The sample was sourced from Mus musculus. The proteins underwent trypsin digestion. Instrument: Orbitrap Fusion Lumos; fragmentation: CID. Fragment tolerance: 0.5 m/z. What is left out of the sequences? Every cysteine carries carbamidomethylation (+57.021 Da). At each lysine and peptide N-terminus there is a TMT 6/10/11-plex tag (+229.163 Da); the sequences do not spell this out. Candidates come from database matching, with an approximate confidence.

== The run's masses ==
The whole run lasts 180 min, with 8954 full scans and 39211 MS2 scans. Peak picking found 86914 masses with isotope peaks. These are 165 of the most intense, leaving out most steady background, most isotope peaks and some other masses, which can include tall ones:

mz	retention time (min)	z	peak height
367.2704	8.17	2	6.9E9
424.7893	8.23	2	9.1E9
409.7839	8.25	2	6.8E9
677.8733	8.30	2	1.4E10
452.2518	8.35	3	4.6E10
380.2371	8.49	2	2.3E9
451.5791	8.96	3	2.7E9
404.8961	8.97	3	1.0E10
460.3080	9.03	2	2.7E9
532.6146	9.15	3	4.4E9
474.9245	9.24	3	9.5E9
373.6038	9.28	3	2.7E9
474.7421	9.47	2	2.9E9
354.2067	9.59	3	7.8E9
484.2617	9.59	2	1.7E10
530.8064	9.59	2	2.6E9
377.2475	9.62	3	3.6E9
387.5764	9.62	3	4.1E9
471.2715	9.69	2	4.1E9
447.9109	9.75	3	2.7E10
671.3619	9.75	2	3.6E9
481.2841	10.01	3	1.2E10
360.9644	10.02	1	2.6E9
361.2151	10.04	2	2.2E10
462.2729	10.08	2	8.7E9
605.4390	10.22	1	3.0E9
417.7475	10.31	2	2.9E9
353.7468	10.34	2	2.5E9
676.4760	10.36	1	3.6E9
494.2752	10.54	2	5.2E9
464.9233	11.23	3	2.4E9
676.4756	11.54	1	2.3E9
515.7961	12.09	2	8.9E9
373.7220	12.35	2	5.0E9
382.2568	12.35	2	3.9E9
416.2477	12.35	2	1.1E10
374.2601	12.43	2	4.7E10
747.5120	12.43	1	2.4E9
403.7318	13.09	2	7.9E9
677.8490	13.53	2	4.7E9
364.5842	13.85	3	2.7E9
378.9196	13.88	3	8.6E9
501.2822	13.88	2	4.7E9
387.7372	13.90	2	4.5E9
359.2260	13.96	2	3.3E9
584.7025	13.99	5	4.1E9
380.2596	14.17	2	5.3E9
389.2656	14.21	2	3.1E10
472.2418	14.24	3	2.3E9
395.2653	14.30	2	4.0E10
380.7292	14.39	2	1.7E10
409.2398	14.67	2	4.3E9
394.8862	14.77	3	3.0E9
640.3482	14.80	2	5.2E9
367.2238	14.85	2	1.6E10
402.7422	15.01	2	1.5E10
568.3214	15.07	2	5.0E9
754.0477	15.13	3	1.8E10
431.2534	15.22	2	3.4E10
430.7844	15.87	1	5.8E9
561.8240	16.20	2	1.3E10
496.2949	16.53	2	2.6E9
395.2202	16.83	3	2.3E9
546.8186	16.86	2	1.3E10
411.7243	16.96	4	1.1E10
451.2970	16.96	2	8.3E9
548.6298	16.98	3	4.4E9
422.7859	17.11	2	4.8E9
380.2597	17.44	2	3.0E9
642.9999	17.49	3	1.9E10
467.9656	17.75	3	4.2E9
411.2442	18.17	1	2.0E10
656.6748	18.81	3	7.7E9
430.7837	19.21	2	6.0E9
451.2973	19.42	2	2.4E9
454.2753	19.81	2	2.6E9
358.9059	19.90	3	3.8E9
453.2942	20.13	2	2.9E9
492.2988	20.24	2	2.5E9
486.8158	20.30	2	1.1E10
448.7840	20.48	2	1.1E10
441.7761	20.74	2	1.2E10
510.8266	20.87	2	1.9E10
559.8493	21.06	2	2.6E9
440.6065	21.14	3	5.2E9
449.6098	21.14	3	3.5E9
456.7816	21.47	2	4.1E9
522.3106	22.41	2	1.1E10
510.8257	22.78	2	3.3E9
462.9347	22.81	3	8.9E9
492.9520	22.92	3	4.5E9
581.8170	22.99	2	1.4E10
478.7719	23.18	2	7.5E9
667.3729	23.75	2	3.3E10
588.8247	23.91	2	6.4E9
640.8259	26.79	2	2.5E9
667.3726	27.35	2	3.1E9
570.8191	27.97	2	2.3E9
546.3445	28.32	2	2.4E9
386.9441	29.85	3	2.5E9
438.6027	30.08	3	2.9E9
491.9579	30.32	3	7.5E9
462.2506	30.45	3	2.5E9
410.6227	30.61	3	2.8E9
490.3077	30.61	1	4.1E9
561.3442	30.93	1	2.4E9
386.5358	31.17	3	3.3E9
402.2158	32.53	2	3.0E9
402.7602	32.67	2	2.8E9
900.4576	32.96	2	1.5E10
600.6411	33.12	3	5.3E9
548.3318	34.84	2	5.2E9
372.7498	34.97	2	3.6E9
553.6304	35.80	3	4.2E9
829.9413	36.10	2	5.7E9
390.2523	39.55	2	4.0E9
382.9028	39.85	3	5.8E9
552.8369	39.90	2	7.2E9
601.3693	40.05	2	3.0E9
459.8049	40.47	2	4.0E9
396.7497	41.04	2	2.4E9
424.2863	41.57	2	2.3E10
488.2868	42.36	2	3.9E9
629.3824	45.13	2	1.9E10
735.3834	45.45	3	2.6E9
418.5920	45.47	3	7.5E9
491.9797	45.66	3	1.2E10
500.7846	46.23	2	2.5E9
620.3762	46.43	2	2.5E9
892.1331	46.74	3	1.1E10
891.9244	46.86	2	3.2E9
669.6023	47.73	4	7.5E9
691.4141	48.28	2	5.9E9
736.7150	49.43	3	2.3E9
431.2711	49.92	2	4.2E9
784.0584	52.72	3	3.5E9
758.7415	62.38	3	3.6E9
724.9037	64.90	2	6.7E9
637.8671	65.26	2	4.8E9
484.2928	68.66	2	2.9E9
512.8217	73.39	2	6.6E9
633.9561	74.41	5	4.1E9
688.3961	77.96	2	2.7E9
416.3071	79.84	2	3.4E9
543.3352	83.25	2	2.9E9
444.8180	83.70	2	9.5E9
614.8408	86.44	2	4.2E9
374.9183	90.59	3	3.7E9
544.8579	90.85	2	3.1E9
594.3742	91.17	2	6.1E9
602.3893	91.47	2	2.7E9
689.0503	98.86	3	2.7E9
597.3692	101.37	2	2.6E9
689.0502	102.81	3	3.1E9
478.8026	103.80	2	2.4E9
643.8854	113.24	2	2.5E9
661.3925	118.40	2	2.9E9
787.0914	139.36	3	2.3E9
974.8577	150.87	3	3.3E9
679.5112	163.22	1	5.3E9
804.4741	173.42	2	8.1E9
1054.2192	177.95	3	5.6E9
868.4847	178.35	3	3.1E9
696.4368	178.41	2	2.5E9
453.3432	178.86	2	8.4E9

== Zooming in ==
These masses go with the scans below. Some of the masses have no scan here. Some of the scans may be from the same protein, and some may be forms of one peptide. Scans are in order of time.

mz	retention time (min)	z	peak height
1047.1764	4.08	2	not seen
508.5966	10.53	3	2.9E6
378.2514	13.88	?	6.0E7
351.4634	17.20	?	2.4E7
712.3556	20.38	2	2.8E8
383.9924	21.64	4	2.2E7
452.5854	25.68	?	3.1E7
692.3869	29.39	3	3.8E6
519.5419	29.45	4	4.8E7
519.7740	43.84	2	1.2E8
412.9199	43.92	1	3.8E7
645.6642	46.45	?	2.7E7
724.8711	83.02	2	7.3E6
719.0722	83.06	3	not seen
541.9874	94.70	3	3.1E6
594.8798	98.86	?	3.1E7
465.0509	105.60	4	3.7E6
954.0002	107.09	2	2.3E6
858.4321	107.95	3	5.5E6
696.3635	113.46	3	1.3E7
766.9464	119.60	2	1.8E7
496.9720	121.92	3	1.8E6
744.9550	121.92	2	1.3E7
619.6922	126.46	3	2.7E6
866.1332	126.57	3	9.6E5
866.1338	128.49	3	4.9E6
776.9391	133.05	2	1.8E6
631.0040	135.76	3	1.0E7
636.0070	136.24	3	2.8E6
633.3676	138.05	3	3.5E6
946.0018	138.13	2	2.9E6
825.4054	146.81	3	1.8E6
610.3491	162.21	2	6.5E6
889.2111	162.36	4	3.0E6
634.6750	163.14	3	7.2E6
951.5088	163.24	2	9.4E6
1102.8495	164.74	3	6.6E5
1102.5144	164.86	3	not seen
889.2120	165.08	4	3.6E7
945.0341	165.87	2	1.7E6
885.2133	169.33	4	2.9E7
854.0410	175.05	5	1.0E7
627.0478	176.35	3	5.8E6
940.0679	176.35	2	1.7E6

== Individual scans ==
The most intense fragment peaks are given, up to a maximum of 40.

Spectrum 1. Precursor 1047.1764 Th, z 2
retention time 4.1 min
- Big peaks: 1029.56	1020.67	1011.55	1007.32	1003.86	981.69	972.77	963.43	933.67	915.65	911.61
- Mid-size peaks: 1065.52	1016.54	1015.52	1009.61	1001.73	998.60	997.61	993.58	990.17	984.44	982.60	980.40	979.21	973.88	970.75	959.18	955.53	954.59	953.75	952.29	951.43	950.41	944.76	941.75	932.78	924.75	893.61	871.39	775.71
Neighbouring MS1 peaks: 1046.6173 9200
Proposed sequence: not identified

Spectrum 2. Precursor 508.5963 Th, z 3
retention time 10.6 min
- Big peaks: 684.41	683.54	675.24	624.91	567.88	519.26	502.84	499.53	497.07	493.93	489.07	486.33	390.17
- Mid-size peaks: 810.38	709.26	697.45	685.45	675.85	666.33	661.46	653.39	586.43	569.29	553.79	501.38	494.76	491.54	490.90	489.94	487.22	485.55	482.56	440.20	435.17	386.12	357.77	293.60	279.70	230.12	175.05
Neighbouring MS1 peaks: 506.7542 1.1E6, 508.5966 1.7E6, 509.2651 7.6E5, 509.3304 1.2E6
Proposed sequence: RAEQTW[Trp->Kynurenin]ENTR (prob. 90%)
Protein: Isoform 3 of Titin (Ttn, A2ASS6-3)
Annotated peaks: y1 at 175.05, b3(2+) at 293.60, b4(2+) at 357.77, b1 at 386.12, y3 at 390.17, b2-NH3 at 440.20, prec-H2O(3+) at 502.84, y4 at 519.26, b7(2+) at 567.88, b3-NH3 at 569.29, b3 at 586.43, b8(2+) at 624.91, b9-H2O(2+) at 666.33, b9(2+) at 675.24, b4-NH3 at 697.45, y5 at 709.26, y6 at 810.38

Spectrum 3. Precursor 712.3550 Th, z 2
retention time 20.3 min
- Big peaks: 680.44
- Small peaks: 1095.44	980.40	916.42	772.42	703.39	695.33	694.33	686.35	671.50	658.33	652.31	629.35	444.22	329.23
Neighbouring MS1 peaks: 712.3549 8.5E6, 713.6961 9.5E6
Proposed sequence: VDAGAETM[Oxidation]TQR (prob. 85%)
Protein: Adenylate kinase isoenzyme 1 (Ak1, Q9R0Y5)
Annotated peaks: b1 at 329.23, b2 at 444.22, y5 at 652.31, prec-H2O(2+) at 703.39, b6 at 772.42, y9 at 980.40, y10 at 1095.44

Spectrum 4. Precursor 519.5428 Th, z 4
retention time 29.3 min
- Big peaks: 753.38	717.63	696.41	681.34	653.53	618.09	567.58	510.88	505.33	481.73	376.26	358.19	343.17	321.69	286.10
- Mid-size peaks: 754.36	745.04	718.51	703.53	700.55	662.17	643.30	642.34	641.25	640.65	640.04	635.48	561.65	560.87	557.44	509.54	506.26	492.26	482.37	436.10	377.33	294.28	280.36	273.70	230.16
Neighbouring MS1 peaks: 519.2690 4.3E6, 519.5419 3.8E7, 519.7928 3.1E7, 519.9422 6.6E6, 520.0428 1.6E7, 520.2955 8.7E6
Proposed sequence: KPYDSANAQHEK (prob. 99%)
Protein: ELMO domain-containing protein 2 (Elmod2, Q8BGF6)
Annotated peaks: b1(2+) at 294.28, y3(2+) at 321.69, y7(3+) or b2(2+) at 343.17, y1-H2O at 358.19, y1 at 376.26, b4(2+) at 481.73, y2 at 505.33, y2 M+1 at 506.26, y8(2+) at 557.44, b6(2+) at 560.87, b11(3+) at 567.58, b7(2+) at 618.09, y3 at 642.34, y3 M+1 at 643.30, b8(2+) at 653.53, y10(2+) at 696.41, b9(2+) at 717.63, y11(2+) at 745.04

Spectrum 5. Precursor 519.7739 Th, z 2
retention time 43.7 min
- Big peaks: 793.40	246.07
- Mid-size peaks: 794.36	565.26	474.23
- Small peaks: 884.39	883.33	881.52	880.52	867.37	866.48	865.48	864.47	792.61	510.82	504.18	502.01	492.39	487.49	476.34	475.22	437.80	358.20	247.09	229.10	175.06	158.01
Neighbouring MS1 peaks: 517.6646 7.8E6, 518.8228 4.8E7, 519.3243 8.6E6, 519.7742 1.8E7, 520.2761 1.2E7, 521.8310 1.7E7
Proposed sequence: YGDLDAR (prob. 90%)
Protein: Phosphatidate cytidylyltransferase 1 (Cds1, P98191)
Annotated peaks: y1 at 175.06, y2-NH3 at 229.10, y2 at 246.07, y4 at 474.23, y4 M+1 at 475.22, prec-H2O(2+) at 510.82, b3 at 565.26, b5 at 793.40, b5 M+1 at 794.36, b6 at 864.47, b6 M+1 at 865.48

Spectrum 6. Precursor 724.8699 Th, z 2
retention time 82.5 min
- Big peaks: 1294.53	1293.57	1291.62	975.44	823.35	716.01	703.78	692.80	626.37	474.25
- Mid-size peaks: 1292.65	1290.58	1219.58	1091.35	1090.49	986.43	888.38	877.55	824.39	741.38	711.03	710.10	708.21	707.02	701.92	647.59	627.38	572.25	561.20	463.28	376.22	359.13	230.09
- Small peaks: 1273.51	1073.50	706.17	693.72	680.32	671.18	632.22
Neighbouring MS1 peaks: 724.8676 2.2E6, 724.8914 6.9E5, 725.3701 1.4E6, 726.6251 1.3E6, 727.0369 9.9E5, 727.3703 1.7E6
Proposed sequence: EDSFDYSK (prob. 99%)
Protein: Tight junction protein 2 (Tjp2, Q9Z0U1)
Annotated peaks: b1 at 359.13, y1 at 376.22, y2 at 463.28, b2 at 474.25, b3 at 561.20, y3 at 626.37, y3 M+1 at 627.38, a4 at 680.32, prec-H2O(2+) at 716.01, y4 at 741.38, b5 at 823.35, b5 M+1 at 824.39, y5 at 888.38, y6 at 975.44, b6 at 986.43, b7 or y7-NH3 at 1073.50, y7 at 1090.49, y7 M+1 at 1091.35

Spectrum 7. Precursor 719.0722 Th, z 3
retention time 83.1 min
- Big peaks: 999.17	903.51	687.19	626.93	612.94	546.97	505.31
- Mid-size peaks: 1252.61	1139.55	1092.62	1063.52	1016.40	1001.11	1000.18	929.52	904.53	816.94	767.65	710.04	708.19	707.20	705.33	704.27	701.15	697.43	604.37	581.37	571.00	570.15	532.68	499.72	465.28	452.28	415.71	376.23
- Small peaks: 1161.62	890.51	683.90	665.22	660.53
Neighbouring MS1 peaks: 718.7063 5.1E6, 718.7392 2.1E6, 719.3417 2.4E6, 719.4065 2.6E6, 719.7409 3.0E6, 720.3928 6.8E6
Proposed sequence: KNEVYCPTTVEK (prob. 99%)
Protein: Isoform 3 of Titin (Ttn, A2ASS6-3)
Annotated peaks: y1 at 376.23, b3(2+) at 415.71, y6(2+) at 452.28, b4(2+) at 465.28, y2 at 505.31, y7(2+) at 532.68, b5(2+) at 546.97, y3 at 604.37, b6(2+) at 626.93, y4 at 705.33, b10-H2O(2+) at 816.94, b11(2+) at 890.51, y6 at 903.51, y6 M+1 at 904.53, b4 at 929.52, y7 at 1063.52, b5 at 1092.62, b6 at 1252.61

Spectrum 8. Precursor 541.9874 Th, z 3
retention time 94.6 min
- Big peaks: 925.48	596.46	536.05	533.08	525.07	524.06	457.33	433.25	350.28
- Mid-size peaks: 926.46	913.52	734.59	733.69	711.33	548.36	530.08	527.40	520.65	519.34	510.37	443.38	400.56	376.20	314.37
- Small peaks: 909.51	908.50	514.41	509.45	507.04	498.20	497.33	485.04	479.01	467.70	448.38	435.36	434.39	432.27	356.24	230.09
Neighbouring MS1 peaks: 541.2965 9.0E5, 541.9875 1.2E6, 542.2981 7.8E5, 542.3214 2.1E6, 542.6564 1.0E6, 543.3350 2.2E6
Proposed sequence: RVVDTLYDGK (prob. 99%)
Protein: Tight junction protein 2 (Tjp2, Q9Z0U1)
Annotated peaks: b4(2+) at 350.28, y4(2+) at 356.24, y1 at 376.20, b5(2+) at 400.56, y2 at 433.25, y2 M+1 at 434.39, b6-H2O(2+) at 448.38, a2 or b6(2+) at 457.33, y7(2+) at 520.65, prec-H2O(3+) at 536.05, y3 at 548.36, b8(2+) at 596.46, y4 at 711.33, y6-NH3 at 908.50, b6 at 913.52, y6 at 925.48, y6 M+1 at 926.46

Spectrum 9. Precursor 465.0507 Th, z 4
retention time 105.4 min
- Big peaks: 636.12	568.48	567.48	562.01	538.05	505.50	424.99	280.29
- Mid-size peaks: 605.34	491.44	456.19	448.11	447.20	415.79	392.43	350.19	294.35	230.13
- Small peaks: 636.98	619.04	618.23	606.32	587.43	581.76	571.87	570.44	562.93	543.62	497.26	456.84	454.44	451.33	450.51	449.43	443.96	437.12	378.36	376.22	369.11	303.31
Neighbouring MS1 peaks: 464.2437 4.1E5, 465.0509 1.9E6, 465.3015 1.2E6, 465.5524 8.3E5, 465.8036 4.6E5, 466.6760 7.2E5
Proposed sequence: KPVPEILPRPPR (prob. 90%)
Protein: Voltage-dependent L-type calcium channel subunit alpha-1S (Cacna1s, Q02789)
Annotated peaks: b1(2+) at 294.35, y3 at 369.11, b3(2+) at 392.43, y7(2+) at 424.99, b5(2+) at 505.50, y9(2+) at 538.05, b6(2+) or b11(3+) at 562.01, y5-NH3 at 605.34, y5-NH3 M+1 at 606.32, y11(2+) at 636.12

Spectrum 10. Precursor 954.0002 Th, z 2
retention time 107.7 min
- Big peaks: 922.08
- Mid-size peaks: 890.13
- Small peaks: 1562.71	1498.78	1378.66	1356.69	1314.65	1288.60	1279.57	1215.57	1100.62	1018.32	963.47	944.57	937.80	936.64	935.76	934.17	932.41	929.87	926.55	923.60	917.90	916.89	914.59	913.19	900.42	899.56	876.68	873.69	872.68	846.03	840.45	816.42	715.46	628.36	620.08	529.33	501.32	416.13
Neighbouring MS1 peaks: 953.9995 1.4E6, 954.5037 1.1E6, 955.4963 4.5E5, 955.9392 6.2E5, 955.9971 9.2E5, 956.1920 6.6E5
Proposed sequence: DAIVSTQPAM[Oxidation]M[Oxidation]VNLR (prob. 90%)
Protein: Phospholipid transfer protein C2CD2L (C2cd2l, Q80X80)
Annotated peaks: b2 at 416.13, b3 at 529.33, b4 at 628.36, b6 at 816.42, b7-H2O at 926.55, b7 at 944.57, y11 at 1279.57

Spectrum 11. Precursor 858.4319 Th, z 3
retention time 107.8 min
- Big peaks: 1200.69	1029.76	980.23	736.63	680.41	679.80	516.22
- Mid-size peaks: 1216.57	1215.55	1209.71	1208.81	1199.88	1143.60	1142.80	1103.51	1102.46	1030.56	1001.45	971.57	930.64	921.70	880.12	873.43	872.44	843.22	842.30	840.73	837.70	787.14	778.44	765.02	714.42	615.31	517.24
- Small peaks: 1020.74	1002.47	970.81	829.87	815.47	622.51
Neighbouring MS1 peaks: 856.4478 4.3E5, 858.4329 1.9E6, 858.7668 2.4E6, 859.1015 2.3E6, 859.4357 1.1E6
Proposed sequence: SRQPSGAGLCDITEGTVVPEDR (prob. 99%)
Protein: Syntaxin-binding protein 5 (Stxbp5, Q8K400)
Annotated peaks: y4 at 516.22, y4 M+1 at 517.24, y5 at 615.31, b10(2+) at 622.51, b11(2+) at 679.80, y6 at 714.42, b12(2+) at 736.63, b13(2+) at 787.14, y7 at 815.47, b6 or b14-H2O(2+) at 842.30, y8 at 872.44, y8 M+1 at 873.43, b15(2+) at 880.12, b16(2+) at 930.64, b17(2+) at 980.23, y9 at 1001.45, y9 M+1 at 1002.47, b18-H2O(2+) at 1020.74, b18(2+) at 1029.76, y10 at 1102.46, y10 M+1 at 1103.51, b20(2+) at 1142.80, y11 at 1215.55, y11 M+1 at 1216.57

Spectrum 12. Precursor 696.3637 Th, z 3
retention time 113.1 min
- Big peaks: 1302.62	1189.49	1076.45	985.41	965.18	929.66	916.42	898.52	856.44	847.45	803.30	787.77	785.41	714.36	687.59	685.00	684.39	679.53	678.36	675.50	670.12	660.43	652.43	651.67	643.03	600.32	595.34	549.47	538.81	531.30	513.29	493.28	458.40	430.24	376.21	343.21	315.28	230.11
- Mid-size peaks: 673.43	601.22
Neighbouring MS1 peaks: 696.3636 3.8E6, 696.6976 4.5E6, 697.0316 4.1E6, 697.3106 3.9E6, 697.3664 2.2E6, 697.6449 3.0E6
Proposed sequence: PGGCSDICLLANSHK (prob. 90%)
Annotated peaks: y1 at 376.21, y2 at 513.29, b8(2+) at 538.81, b9(2+) at 595.34, y3 at 600.32, y9(2+) at 643.03, b10(2+) at 651.67, b11-H2O(2+) at 678.36, b11(2+) at 687.59, y4 at 714.36, y5 at 785.41, b13(2+) at 787.77, b6 at 803.30, b14(2+) at 856.44, y6 at 898.52, b7 at 916.42, b8 at 1076.45, b9 at 1189.49, b10 at 1302.62

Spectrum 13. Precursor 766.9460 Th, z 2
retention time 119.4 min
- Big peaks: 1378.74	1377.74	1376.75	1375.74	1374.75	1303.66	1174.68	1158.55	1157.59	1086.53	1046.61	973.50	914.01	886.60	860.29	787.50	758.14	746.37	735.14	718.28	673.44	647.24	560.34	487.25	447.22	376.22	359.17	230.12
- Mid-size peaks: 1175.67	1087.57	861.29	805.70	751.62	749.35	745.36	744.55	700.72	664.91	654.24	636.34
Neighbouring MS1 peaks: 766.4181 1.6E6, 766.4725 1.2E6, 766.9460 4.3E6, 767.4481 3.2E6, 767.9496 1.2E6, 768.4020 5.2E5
Proposed sequence: EQCVNLLAK (prob. 99%)
Protein: F-box only protein 50 (Nccrp1, G3X9C2)
Annotated peaks: b1 at 359.17, y1 at 376.22, y2 at 447.22, b2 at 487.25, y3 at 560.34, b3 at 647.24, y4 at 673.44, b4 at 746.37, prec-H2O(2+) at 758.14, y5 at 787.50, b5 at 860.29, b5 M+1 at 861.29, y6 at 886.60, b6 at 973.50, y7 at 1046.61, b7 at 1086.53, b7 M+1 at 1087.57, b8 at 1157.59, b8 M+1 at 1158.55, y8 at 1174.68, y8 M+1 at 1175.67

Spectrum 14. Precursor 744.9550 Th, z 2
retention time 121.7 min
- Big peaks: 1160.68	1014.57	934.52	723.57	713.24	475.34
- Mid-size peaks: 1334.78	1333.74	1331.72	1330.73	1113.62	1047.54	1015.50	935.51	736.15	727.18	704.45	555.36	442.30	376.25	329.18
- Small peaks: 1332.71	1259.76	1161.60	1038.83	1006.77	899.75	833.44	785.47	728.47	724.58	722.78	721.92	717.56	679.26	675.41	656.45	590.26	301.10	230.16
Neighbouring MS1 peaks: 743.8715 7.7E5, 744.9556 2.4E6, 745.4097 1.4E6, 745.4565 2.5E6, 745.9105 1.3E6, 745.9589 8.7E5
Proposed sequence: VLITENDVK (prob. 99%)
Protein: ATPase WRNIP1 (Wrnip1, Q91XU0)
Annotated peaks: a1 at 301.10, b1 at 329.18, y1 at 376.25, b2 at 442.30, y2 at 475.34, b3 at 555.36, y3 at 590.26, b4 at 656.45, y4 at 704.45, prec-H2O(2+) at 736.15, b5 at 785.47, y5 at 833.44, y6 at 934.52, y6 M+1 at 935.51, b7 at 1014.57, b7 M+1 at 1015.50, y7 at 1047.54, b8 at 1113.62, y8 at 1160.68, y8 M+1 at 1161.60

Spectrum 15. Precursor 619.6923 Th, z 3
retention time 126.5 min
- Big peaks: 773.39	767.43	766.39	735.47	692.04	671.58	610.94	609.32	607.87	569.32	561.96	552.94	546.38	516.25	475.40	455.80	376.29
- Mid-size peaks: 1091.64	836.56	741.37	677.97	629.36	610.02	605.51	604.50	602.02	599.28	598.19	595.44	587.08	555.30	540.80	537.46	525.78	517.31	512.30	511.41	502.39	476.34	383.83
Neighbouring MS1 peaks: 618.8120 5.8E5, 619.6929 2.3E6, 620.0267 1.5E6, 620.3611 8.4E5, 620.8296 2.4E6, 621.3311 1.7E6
Proposed sequence: NGDLHPSATLFVK (prob. 99%)
Protein: 1-phosphatidylinositol 4,5-bisphosphate phosphodiesterase delta-1 (Plcd1, Q8R3B1)
Annotated peaks: y1 at 376.29, b5(2+) at 383.83, y2 at 475.40, y2 M+1 at 476.34, b8-H2O(2+) at 502.39, b8(2+) at 511.41, b3 at 516.25, b3 M+1 at 517.31, y8-H2O(2+) at 537.46, y8(2+) at 546.38, b9-H2O(2+) at 552.94, b9(2+) at 561.96, b10-H2O(2+) at 609.32, b4 at 629.36, y10(2+) at 671.58, b11(2+) at 692.04, y4 at 735.47, b12(2+) at 741.37, b5 at 766.39, b5 M+1 at 767.43, y5 at 836.56, y8 at 1091.64

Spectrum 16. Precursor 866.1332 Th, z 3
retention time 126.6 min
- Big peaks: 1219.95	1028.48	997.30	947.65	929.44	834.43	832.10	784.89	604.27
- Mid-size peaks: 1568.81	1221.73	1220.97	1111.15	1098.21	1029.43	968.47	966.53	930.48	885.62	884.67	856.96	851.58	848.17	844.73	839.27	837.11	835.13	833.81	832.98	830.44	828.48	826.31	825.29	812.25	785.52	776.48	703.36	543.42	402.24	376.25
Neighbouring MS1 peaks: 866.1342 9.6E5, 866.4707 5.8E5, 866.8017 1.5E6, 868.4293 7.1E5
Proposed sequence: GDSDVPEVPPSSDRTPEILK (prob. 90%)
Protein: Phosphatidate cytidylyltransferase 1 (Cds1, P98191)
Annotated peaks: y1 at 376.25, b2 at 402.24, y7(2+) at 543.42, b4 at 604.27, b5 at 703.36, y12(2+) at 784.89, y5 at 828.48, y13(2+) or b14(2+) at 834.43, b7 at 929.44, b7 M+1 at 930.48, y15(2+) at 947.65, y16(2+) at 997.30, b8 at 1028.48, b8 M+1 at 1029.43, y18(2+) at 1098.21, b19(2+) at 1111.15, y12 at 1568.81

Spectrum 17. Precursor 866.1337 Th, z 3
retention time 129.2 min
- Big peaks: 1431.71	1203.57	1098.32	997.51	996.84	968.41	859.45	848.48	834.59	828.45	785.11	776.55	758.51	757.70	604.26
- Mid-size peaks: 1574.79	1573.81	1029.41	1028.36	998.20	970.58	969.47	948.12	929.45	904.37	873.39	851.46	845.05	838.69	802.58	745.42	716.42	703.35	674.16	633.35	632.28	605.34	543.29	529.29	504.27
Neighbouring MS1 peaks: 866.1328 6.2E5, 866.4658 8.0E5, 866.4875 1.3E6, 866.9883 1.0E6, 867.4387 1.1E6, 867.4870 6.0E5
The same precursor as scan 16, but 3 min later. Shared peaks include that scan's b4, b5, b8, y5, y7(2+), y12(2+), y16(2+) and y18(2+).
Proposed sequence: GDSDVPEVPPSSDRTPEILK (prob. 90%)
Protein: Phosphatidate cytidylyltransferase 1 (Cds1, P98191)
Annotated peaks: y7(2+) at 543.29, b4 at 604.26, b4 M+1 at 605.34, y15(3+) at 632.28, b5 at 703.35, y12(2+) at 785.11, y5 at 828.45, y13(2+) or b14(2+) at 834.59, y6 or b7 at 929.45, y16(2+) at 997.51, b17(2+) at 998.20, b8 at 1028.36, y18(2+) at 1098.32

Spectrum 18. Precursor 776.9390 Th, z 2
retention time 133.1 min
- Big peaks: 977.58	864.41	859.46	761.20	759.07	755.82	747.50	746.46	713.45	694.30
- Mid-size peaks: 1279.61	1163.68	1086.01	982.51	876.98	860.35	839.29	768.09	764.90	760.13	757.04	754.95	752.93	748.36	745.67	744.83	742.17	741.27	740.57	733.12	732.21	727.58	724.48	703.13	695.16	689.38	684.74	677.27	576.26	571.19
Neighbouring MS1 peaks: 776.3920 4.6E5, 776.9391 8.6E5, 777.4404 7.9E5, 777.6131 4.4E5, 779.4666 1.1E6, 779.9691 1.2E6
Proposed sequence: CSVIGIPPPEVR (prob. 99%)
Protein: Isoform 3 of Titin (Ttn, A2ASS6-3) (or a close relative)
Annotated peaks: b3 at 576.26, b4 at 689.38, y6 at 694.30, y6 M+1 at 695.16, b5 at 746.46, b5 M+1 at 747.50, prec-H2O(2+) at 768.09, b6 at 859.46, b6 M+1 at 860.35, y8 at 864.41, y9 at 977.58, y11 at 1163.68, b10 at 1279.61

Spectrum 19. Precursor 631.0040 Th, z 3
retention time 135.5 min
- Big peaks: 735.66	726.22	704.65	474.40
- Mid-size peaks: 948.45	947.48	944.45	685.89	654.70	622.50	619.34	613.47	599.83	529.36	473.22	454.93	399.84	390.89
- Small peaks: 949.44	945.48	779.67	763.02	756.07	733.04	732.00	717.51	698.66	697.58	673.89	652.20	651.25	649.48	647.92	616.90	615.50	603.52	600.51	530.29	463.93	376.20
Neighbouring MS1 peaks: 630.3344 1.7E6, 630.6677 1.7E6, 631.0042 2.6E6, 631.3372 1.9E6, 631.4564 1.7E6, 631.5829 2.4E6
Proposed sequence: DAIVSTQPAMM[Oxidation]VNLR (prob. 65%); alternatively DAIVSTQPAM[Oxidation]MVNLR (prob. 25%)
The doubt is over which residue is modified.
Protein: Phospholipid transfer protein C2CD2L (C2cd2l, Q80X80)
Annotated peaks, assuming the first: b7-H2O(2+) at 463.93, b7(2+) at 473.22, y8(2+) at 474.40, b3 at 529.36, b3 M+1 at 530.29, a4 at 600.51, b10-H2O(2+) at 613.47, b10(2+) at 622.50, b7 at 944.45, b7 M+1 at 945.48, y8 at 947.48

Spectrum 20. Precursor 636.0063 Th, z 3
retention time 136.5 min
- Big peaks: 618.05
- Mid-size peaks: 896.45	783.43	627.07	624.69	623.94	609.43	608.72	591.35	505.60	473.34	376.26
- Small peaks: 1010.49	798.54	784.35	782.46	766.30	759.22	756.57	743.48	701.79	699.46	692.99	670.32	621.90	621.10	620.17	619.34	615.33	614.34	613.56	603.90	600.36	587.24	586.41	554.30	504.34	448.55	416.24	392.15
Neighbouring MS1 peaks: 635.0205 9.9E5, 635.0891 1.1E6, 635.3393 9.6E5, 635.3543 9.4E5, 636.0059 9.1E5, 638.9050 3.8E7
Proposed sequence: DPNNLLNDW[Trp->Kynurenin]SQK (prob. 80%)
Protein: 26S proteasome non-ATPase regulatory subunit 12 (Psmd12, Q9D8W5), if the peptide is right
Annotated peaks: y1 at 376.26, b6(2+) or y5(2+) at 448.55, y2 at 504.34, y6(2+) or b7(2+) at 505.60, y3 at 591.35, b4 at 670.32, b10(2+) at 701.79, b5 at 783.43, b5 M+1 at 784.35, y5 or b6 at 896.45

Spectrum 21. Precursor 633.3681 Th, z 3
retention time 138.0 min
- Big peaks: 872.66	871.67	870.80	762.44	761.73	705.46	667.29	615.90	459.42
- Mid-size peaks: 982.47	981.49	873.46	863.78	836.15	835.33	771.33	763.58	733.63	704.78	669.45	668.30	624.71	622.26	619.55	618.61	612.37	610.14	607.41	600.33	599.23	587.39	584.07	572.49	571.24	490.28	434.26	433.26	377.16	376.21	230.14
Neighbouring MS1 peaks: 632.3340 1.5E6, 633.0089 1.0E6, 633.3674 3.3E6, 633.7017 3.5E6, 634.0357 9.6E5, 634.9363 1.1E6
Proposed sequence: FIAFSGEGQSLRK (prob. 90%)
Protein: Ubiquitin recognition factor in ER-associated degradation protein 1 (Ufd1, P70362)
Annotated peaks: y1 at 376.21, y6(2+) at 459.42, b2 at 490.28, b9(2+) at 584.07, b10-H2O(2+) at 618.61, y11(2+) at 704.78, y12(2+) or b12(2+) at 761.73, b7 at 981.49

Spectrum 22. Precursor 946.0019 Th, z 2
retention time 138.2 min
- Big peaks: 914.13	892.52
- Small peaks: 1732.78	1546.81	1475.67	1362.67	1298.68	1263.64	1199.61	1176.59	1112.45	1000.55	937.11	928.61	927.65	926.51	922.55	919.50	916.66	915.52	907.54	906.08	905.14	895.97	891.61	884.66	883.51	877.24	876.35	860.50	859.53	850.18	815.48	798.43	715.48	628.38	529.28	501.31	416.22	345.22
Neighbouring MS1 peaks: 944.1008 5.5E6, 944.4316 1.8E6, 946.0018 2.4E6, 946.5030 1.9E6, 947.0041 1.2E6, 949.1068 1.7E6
Compared with scan 10, this peptide measures about 16.00 Da lighter. Shared peaks include scan 10's b2, b3 and b4. Shifted by that mass: scan 10's y11 to 1263.64.
Proposed sequence: DAIVSTQPAMM[Oxidation]VNLR (prob. 60%); alternatively DAIVSTQPAM[Oxidation]MVNLR (prob. 35%)
The doubt is over which residue is modified.
Protein: Phospholipid transfer protein C2CD2L (C2cd2l, Q80X80)
Annotated peaks, assuming the first: b1 at 345.22, b2 at 416.22, b3 at 529.28, b4 at 628.38, b5 at 715.48, b6-H2O at 798.43, a7 at 916.66, b7-H2O at 926.51, y11 at 1263.64

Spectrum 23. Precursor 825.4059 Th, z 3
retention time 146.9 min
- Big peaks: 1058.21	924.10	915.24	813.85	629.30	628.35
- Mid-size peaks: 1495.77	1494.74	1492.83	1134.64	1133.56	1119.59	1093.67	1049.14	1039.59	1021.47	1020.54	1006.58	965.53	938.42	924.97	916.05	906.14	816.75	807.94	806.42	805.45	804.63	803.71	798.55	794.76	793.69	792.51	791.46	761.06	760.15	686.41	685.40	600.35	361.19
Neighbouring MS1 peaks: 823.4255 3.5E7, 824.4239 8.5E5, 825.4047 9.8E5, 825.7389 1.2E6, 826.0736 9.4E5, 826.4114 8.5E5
Proposed sequence: DLYANN[Deamidated]VLSGGTTM[Oxidation]YPGIADR (prob. 70%); alternatively DLYAN[Deamidated]NVLSGGTTM[Oxidation]YPGIADR (prob. 15%)
The doubt is over which residue is modified.
Protein: Actin, aortic smooth muscle (Acta2, P62737) (or a close relative)
Annotated peaks, assuming the first: y3 at 361.19, y6 at 628.35, y6 M+1 at 629.30, b13-H2O(2+) at 760.15, y7 at 791.46, y7 M+1 at 792.51, b5 at 806.42, b15-H2O(2+) at 915.24, b15(2+) at 924.10, y8 at 938.42, b7 at 1020.54, y9 at 1039.59, b8 at 1133.56, b8 M+1 at 1134.64

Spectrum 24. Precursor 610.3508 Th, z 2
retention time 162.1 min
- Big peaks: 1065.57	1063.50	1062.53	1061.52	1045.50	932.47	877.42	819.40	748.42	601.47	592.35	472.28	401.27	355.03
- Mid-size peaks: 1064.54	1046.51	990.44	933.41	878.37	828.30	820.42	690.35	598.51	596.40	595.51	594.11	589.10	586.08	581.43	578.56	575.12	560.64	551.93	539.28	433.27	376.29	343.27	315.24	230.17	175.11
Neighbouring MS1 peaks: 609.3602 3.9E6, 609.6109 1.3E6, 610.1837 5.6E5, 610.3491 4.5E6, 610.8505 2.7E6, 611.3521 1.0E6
Proposed sequence: LEMSELLR (prob. 99%)
Protein: Sterile alpha motif domain-containing protein 11 (Samd11, Q1RNF8)
Annotated peaks: y1 at 175.11, a1 at 315.24, b1 at 343.27, y3 at 401.27, b2 at 472.28, prec-H2O(2+) at 601.47, b4 at 690.35, y6 at 748.42, b5 at 819.40, b5 M+1 at 820.42, y7 at 877.42, y7 M+1 at 878.37, b6 at 932.47, b6 M+1 at 933.41, b7 at 1045.50, b7 M+1 at 1046.51

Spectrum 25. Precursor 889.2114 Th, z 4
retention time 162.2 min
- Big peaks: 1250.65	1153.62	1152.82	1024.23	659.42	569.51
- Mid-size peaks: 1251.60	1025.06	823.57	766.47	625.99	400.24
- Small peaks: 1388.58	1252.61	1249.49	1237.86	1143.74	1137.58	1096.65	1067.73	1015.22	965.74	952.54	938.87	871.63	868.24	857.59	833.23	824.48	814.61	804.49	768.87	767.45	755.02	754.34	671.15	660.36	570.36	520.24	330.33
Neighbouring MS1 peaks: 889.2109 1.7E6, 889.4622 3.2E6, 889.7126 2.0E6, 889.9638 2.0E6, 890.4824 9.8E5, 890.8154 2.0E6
Proposed sequence: GIP[Oxidation]GPVGEQGLP[Oxidation]GSP[Oxidation]GPDGPP[Oxidation]GPM[Oxidation]GPP[Oxidation]GLP[Oxidation]GLK (prob. 65%)
Protein: Collagen alpha-1(V) chain (Col5a1, O88207), if the peptide is right
Annotated peaks: y4(2+) at 330.33, b2 at 400.24, y8(2+) at 520.24, b10(2+) at 569.51, b4 at 570.36, b11(2+) at 625.99, y4 at 659.42, y4 M+1 at 660.36, b6 at 766.47, b6 M+1 at 767.45, y14(2+) at 804.49, b7 at 823.57, b7 M+1 at 824.48, y17(2+) at 938.87, b8 at 952.54, y19(2+) at 1024.23, y20(2+) at 1067.73, y9 at 1096.65, b10 at 1137.58, y22-H2O(2+) at 1143.74, y22(2+) at 1152.82, y24(2+) at 1237.86, b11 at 1250.65, b11 M+1 at 1251.60

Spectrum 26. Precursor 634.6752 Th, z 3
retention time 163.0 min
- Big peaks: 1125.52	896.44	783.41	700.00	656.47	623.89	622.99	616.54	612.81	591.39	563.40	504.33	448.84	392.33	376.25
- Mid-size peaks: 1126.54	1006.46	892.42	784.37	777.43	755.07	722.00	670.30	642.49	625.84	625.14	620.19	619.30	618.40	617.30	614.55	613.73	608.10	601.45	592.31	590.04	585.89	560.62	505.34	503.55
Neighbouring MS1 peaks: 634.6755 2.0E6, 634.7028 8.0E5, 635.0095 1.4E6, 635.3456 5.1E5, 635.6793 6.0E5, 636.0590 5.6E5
Proposed sequence: DPNNLLNDWSQK (prob. 99%)
Protein: 26S proteasome non-ATPase regulatory subunit 12 (Psmd12, Q9D8W5)
Annotated peaks: y1 at 376.25, b6(2+) at 448.84, y6(2+) at 503.55, y2 at 504.33, y2 M+1 at 505.34, y7(2+) at 560.62, b8(2+) at 563.40, y3 at 591.39, y3 M+1 at 592.31, b9(2+) at 656.47, b4 at 670.30, b10(2+) at 700.00, y10-H2O(2+) at 722.00, b11-H2O(2+) at 755.07, y4 at 777.43, b5 at 783.41, b5 M+1 at 784.37, y5 at 892.42, b6 at 896.44, y6 at 1006.46, b8 at 1125.52, b8 M+1 at 1126.54

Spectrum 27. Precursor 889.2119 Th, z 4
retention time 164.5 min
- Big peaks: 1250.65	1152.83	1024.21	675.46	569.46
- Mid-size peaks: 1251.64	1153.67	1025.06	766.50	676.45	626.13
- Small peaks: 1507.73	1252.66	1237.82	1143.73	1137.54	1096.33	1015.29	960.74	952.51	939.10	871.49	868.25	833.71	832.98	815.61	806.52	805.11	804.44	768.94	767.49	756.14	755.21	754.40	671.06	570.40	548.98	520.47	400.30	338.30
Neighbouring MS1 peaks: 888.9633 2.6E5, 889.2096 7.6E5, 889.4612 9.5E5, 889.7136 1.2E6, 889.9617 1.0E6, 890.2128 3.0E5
Proposed sequence: GIP[Oxidation]GPVGEQGLP[Oxidation]GSP[Oxidation]GPDGPP[Oxidation]GPM[Oxidation]GPP[Oxidation]GLP[Oxidation]GLK (prob. 35%)
Protein: Collagen alpha-1(V) chain (Col5a1, O88207), if the peptide is right
Annotated peaks: b2 at 400.30, y8(2+) at 520.47, y9(2+) at 548.98, b10(2+) at 569.46, b11(2+) at 626.13, y11(2+) at 671.06, b6 at 766.50, b6 M+1 at 767.49, y14(2+) at 804.44, y15(2+) at 832.98, y17(2+) at 939.10, b8 at 952.51, y19(2+) at 1024.21, y21(2+) at 1096.33, b10 at 1137.54, y22-H2O(2+) at 1143.73, y22(2+) at 1152.83, y24(2+) at 1237.82, b11 at 1250.65, b11 M+1 at 1251.64, b14 at 1507.73

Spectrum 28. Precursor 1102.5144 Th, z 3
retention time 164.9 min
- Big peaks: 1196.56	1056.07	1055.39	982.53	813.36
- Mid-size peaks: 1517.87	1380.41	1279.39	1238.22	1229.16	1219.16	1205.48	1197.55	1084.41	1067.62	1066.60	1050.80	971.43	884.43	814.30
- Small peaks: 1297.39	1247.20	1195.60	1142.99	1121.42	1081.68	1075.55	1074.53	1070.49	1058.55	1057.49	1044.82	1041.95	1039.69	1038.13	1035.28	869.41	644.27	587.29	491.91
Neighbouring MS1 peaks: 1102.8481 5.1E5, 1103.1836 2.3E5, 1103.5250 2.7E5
Proposed sequence: DELGPQLLTPGQM[Oxidation]GDSSESFSAPEDEAPR (prob. 90%)
Protein: Phosphatase and actin regulator (Phactr2, Q91VK6)
Annotated peaks: b7(2+) at 491.91, b4 at 644.27, y7 at 813.36, y7 M+1 at 814.30, b6 at 869.41, y8 at 884.43, y9 at 971.43, b7 at 982.53, b18-H2O(2+) at 1041.95, b18(2+) at 1050.80, y20(2+) at 1055.39, b9 at 1196.56, b9 M+1 at 1197.55, y11 at 1205.48, y23(2+) at 1219.16, b22-H2O(2+) at 1238.22, b22(2+) at 1247.20, b27(2+) at 1517.87

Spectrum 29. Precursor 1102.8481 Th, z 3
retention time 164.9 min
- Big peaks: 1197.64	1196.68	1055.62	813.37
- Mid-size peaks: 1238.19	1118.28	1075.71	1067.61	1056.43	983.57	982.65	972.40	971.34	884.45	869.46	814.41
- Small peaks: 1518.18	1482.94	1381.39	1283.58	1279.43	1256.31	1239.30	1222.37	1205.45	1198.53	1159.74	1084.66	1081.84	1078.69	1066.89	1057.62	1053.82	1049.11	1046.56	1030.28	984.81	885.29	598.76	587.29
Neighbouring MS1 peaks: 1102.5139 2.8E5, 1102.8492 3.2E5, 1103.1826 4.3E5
Proposed sequence: DELGPQLLTPGQM[Oxidation]GDSSESFSAPEDEAPR selected as M+1 (prob. 85%)
Protein: Phosphatase and actin regulator (Phactr2, Q91VK6)
Annotated peaks: y5 or b3 at 587.29, y7 at 813.37, y7 M+1 at 814.41, b6 at 869.46, y8 at 884.45, y8 M+1 at 885.29, y9 at 971.34, y9 M+1 at 972.40, b7 at 982.65, b7 M+1 at 983.57, y20-H2O(2+) at 1046.56, y20(2+) at 1055.62, a8 at 1067.61, b8-NH3 at 1078.69, b9 at 1196.68, b9 M+1 at 1197.64, y11 at 1205.45, b22-H2O(2+) at 1238.19, b27(2+) at 1518.18

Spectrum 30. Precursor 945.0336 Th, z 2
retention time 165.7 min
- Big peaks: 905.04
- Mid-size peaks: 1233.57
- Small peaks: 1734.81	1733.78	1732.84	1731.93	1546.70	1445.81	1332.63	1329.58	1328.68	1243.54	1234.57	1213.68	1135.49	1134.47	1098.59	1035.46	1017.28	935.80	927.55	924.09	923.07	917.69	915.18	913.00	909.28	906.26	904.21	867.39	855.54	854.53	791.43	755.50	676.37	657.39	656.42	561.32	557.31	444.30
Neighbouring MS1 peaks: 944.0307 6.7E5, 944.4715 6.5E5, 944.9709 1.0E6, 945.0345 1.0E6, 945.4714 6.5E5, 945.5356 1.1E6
Proposed sequence: LTLVVVEDDDQGK (prob. 99%)
Protein: Band 4.1-like protein 5 (Epb41l5, Q8BGS1)
Annotated peaks: b2 at 444.30, b3 at 557.31, y3 at 561.32, b4 at 656.42, b4 M+1 at 657.39, y4 at 676.37, b5 at 755.50, y5 at 791.43, b6 at 854.53, b6 M+1 at 855.54, y7 at 1035.46, b8 at 1098.59, y8 at 1134.47, y8 M+1 at 1135.49, b9 at 1213.68, y9 at 1233.57, y9 M+1 at 1234.57, b10 at 1328.68, b10 M+1 at 1329.58, y10 at 1332.63, y11 at 1445.81, y12 at 1546.70

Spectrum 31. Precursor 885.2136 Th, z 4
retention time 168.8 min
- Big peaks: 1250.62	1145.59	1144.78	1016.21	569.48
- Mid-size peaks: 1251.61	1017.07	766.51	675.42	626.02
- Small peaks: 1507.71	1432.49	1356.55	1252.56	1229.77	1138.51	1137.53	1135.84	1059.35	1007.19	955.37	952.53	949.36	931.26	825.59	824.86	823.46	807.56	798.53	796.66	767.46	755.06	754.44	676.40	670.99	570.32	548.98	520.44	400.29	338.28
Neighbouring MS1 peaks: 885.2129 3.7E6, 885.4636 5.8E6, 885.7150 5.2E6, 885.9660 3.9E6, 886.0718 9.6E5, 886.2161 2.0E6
Proposed sequence: GIP[Oxidation]GPVGEQGLP[Oxidation]GSP[Oxidation]GPDGPP[Oxidation]GPMGPP[Oxidation]GLP[Oxidation]GLK (prob. 30%); alternatively GIP[Oxidation]GPVGEQGLP[Oxidation]GSP[Oxidation]GPDGPPGPM[Oxidation]GPP[Oxidation]GLP[Oxidation]GLK (prob. 25%); alternatively GIP[Oxidation]GPVGEQGLP[Oxidation]GSP[Oxidation]GPDGPPGP[Oxidation]MGPP[Oxidation]GLP[Oxidation]GLK (prob. 10%)
The doubt is over which residue is modified.
Protein: Collagen alpha-1(V) chain (Col5a1, O88207), if the peptide is right
Annotated peaks, assuming the first: b2 at 400.29, y8(2+) at 520.44, y9(2+) at 548.98, b10(2+) at 569.48, b11(2+) at 626.02, b6 at 766.51, b6 M+1 at 767.46, y14(2+) at 796.66, b7 at 823.46, y15(2+) at 824.86, y17(2+) at 931.26, b8 at 952.53, y19-H2O(2+) at 1007.19, y19(2+) at 1016.21, b10 at 1137.53, b10 M+1 at 1138.51, y22(2+) at 1144.78, y24(2+) at 1229.77, b14 at 1507.71

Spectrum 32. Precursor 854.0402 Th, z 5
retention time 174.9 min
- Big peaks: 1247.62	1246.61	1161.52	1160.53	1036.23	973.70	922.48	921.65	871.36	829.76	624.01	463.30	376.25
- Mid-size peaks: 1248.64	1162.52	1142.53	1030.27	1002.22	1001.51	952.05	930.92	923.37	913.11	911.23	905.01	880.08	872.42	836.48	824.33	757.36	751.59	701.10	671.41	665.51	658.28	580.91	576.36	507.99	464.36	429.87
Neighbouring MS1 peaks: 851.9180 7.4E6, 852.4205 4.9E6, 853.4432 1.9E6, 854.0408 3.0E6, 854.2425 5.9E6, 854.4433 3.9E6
Proposed sequence: ALDEVTSSQPPPPPPPPPPTQEAQETTPSLDEELSK selected as M+1 (prob. 55%)
Protein: Drebrin (Dbn1, Q9QXS6), if the peptide is right
Annotated peaks: y1 at 376.25, b6(2+) at 429.87, y2 at 463.30, y3 at 576.36, b9(2+) at 580.91, y9(2+) at 624.01, b4 at 658.28, b5 at 757.36, b9-H2O at 1142.53, b9 at 1160.53, b9 M+1 at 1161.52, y9 at 1246.61, y9 M+1 at 1247.62

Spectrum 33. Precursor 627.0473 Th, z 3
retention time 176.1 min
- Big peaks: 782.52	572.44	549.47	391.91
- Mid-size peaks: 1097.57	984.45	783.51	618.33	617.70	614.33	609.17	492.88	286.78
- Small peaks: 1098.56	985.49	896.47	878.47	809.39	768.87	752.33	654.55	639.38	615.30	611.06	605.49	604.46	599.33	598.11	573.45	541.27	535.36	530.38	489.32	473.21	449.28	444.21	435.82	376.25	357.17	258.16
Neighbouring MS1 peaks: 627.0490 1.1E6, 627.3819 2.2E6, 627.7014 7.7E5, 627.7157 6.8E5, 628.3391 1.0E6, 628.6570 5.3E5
Proposed sequence: TIPEEANIPIPVK (prob. 99%)
Protein: Peptidyl-glycine alpha-amidating monooxygenase (Pam, P97467)
Annotated peaks: y3(2+) at 286.78, y1 at 376.25, y5(2+) at 391.91, b6(2+) at 435.82, b2 at 444.21, b7(2+) at 492.88, b3 at 541.27, b8(2+) at 549.47, y3 at 572.44, y3 M+1 at 573.45, y9(2+) at 605.49, b10(2+) at 654.55, b12(2+) at 752.33, y5 at 782.52, y5 M+1 at 783.51, b7 at 984.45, b7 M+1 at 985.49, b8 at 1097.57, b8 M+1 at 1098.56

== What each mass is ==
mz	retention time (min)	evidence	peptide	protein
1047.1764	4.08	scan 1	unknown	-
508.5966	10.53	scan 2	RAEQTW[Trp->Kynurenin]ENTR	Ttn
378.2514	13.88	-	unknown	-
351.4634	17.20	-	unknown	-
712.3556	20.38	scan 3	VDAGAETM[Oxidation]TQR	Ak1
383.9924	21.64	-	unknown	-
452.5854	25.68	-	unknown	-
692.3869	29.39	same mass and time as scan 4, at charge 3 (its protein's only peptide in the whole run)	KPYDSANAQHEK	Elmod2 (rests on one peptide)
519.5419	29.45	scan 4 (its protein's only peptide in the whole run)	KPYDSANAQHEK	Elmod2 (rests on one peptide)
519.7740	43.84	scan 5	YGDLDAR	Cds1
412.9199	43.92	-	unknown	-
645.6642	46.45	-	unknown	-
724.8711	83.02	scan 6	EDSFDYSK	Tjp2
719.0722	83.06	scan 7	KNEVYCPTTVEK	Ttn
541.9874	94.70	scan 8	RVVDTLYDGK	Tjp2
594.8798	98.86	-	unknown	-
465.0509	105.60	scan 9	KPVPEILPRPPR	Cacna1s
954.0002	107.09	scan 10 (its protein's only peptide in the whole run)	DAIVSTQPAM[Oxidation]M[Oxidation]VNLR	C2cd2l (rests on one peptide)
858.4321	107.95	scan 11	SRQPSGAGLCDITEGTVVPEDR	Stxbp5
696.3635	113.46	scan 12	PGGCSDICLLANSHK	-
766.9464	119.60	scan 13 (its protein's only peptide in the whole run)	EQCVNLLAK	Nccrp1 (rests on one peptide)
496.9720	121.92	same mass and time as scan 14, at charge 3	VLITENDVK	Wrnip1
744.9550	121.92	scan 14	VLITENDVK	Wrnip1
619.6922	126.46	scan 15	NGDLHPSATLFVK	Plcd1
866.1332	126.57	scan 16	GDSDVPEVPPSSDRTPEILK	Cds1
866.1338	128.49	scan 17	GDSDVPEVPPSSDRTPEILK	Cds1
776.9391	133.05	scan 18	CSVIGIPPPEVR	Ttn (or a close relative)
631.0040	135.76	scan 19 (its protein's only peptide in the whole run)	DAIVSTQPAMM[Oxidation]VNLR (site uncertain)	C2cd2l (rests on one peptide)
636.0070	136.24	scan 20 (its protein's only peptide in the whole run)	DPNNLLNDW[Trp->Kynurenin]SQK (uncertain)	Psmd12, if the peptide is right (rests on one peptide)
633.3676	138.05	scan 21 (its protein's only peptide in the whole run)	FIAFSGEGQSLRK	Ufd1 (rests on one peptide)
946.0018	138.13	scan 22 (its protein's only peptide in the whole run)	DAIVSTQPAMM[Oxidation]VNLR (site uncertain)	C2cd2l (rests on one peptide)
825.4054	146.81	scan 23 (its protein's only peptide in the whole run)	DLYANN[Deamidated]VLSGGTTM[Oxidation]YPGIADR (site uncertain)	Acta2 (or a close relative) (rests on one peptide)
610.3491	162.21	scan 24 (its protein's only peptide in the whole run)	LEMSELLR	Samd11 (rests on one peptide)
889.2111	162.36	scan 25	GIP[Oxidation]GPVGEQGLP[Oxidation]GSP[Oxidation]GPDGPP[Oxidation]GPM[Oxidation]GPP[Oxidation]GLP[Oxidation]GLK (uncertain)	Col5a1, if the peptide is right
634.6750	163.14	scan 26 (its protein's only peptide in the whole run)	DPNNLLNDWSQK	Psmd12 (rests on one peptide)
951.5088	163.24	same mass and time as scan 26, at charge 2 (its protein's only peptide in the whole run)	DPNNLLNDWSQK	Psmd12 (rests on one peptide)
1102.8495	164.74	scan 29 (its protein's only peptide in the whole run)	DELGPQLLTPGQM[Oxidation]GDSSESFSAPEDEAPR selected as M+1	Phactr2 (rests on one peptide)
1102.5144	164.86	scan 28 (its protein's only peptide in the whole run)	DELGPQLLTPGQM[Oxidation]GDSSESFSAPEDEAPR	Phactr2 (rests on one peptide)
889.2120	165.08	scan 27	GIP[Oxidation]GPVGEQGLP[Oxidation]GSP[Oxidation]GPDGPP[Oxidation]GPM[Oxidation]GPP[Oxidation]GLP[Oxidation]GLK (only a guess)	Col5a1, if the peptide is right
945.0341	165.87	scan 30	LTLVVVEDDDQGK	Epb41l5
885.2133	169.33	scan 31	GIP[Oxidation]GPVGEQGLP[Oxidation]GSP[Oxidation]GPDGPP[Oxidation]GPMGPP[Oxidation]GLP[Oxidation]GLK (only a guess)	Col5a1, if the peptide is right
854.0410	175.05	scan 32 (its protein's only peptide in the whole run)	ALDEVTSSQPPPPPPPPPPTQEAQETTPSLDEELSK selected as M+1 (uncertain)	Dbn1, if the peptide is right (rests on one peptide)
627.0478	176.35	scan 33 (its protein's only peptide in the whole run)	TIPEEANIPIPVK	Pam (rests on one peptide)
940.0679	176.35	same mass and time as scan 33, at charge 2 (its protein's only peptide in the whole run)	TIPEEANIPIPVK	Pam (rests on one peptide)

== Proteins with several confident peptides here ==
- Scans 2, 7 and 18: 3 peptides of Isoform 3 of Titin (Ttn, A2ASS6-3). These scans cover residues 3571-3580, 4277-4288 and 5305-5316 of its 5508 residues. 1 of the peptides could also come from a close relative.
- Scans 5, 16 and 17: 2 peptides of Phosphatidate cytidylyltransferase 1 (Cds1, P98191). These scans cover residues 47-73 of its 461 residues.
- Scans 6 and 8: 2 peptides of Tight junction protein 2 (Tjp2, Q9Z0U1). These scans cover residues 612-621 and 986-993 of its 1167 residues.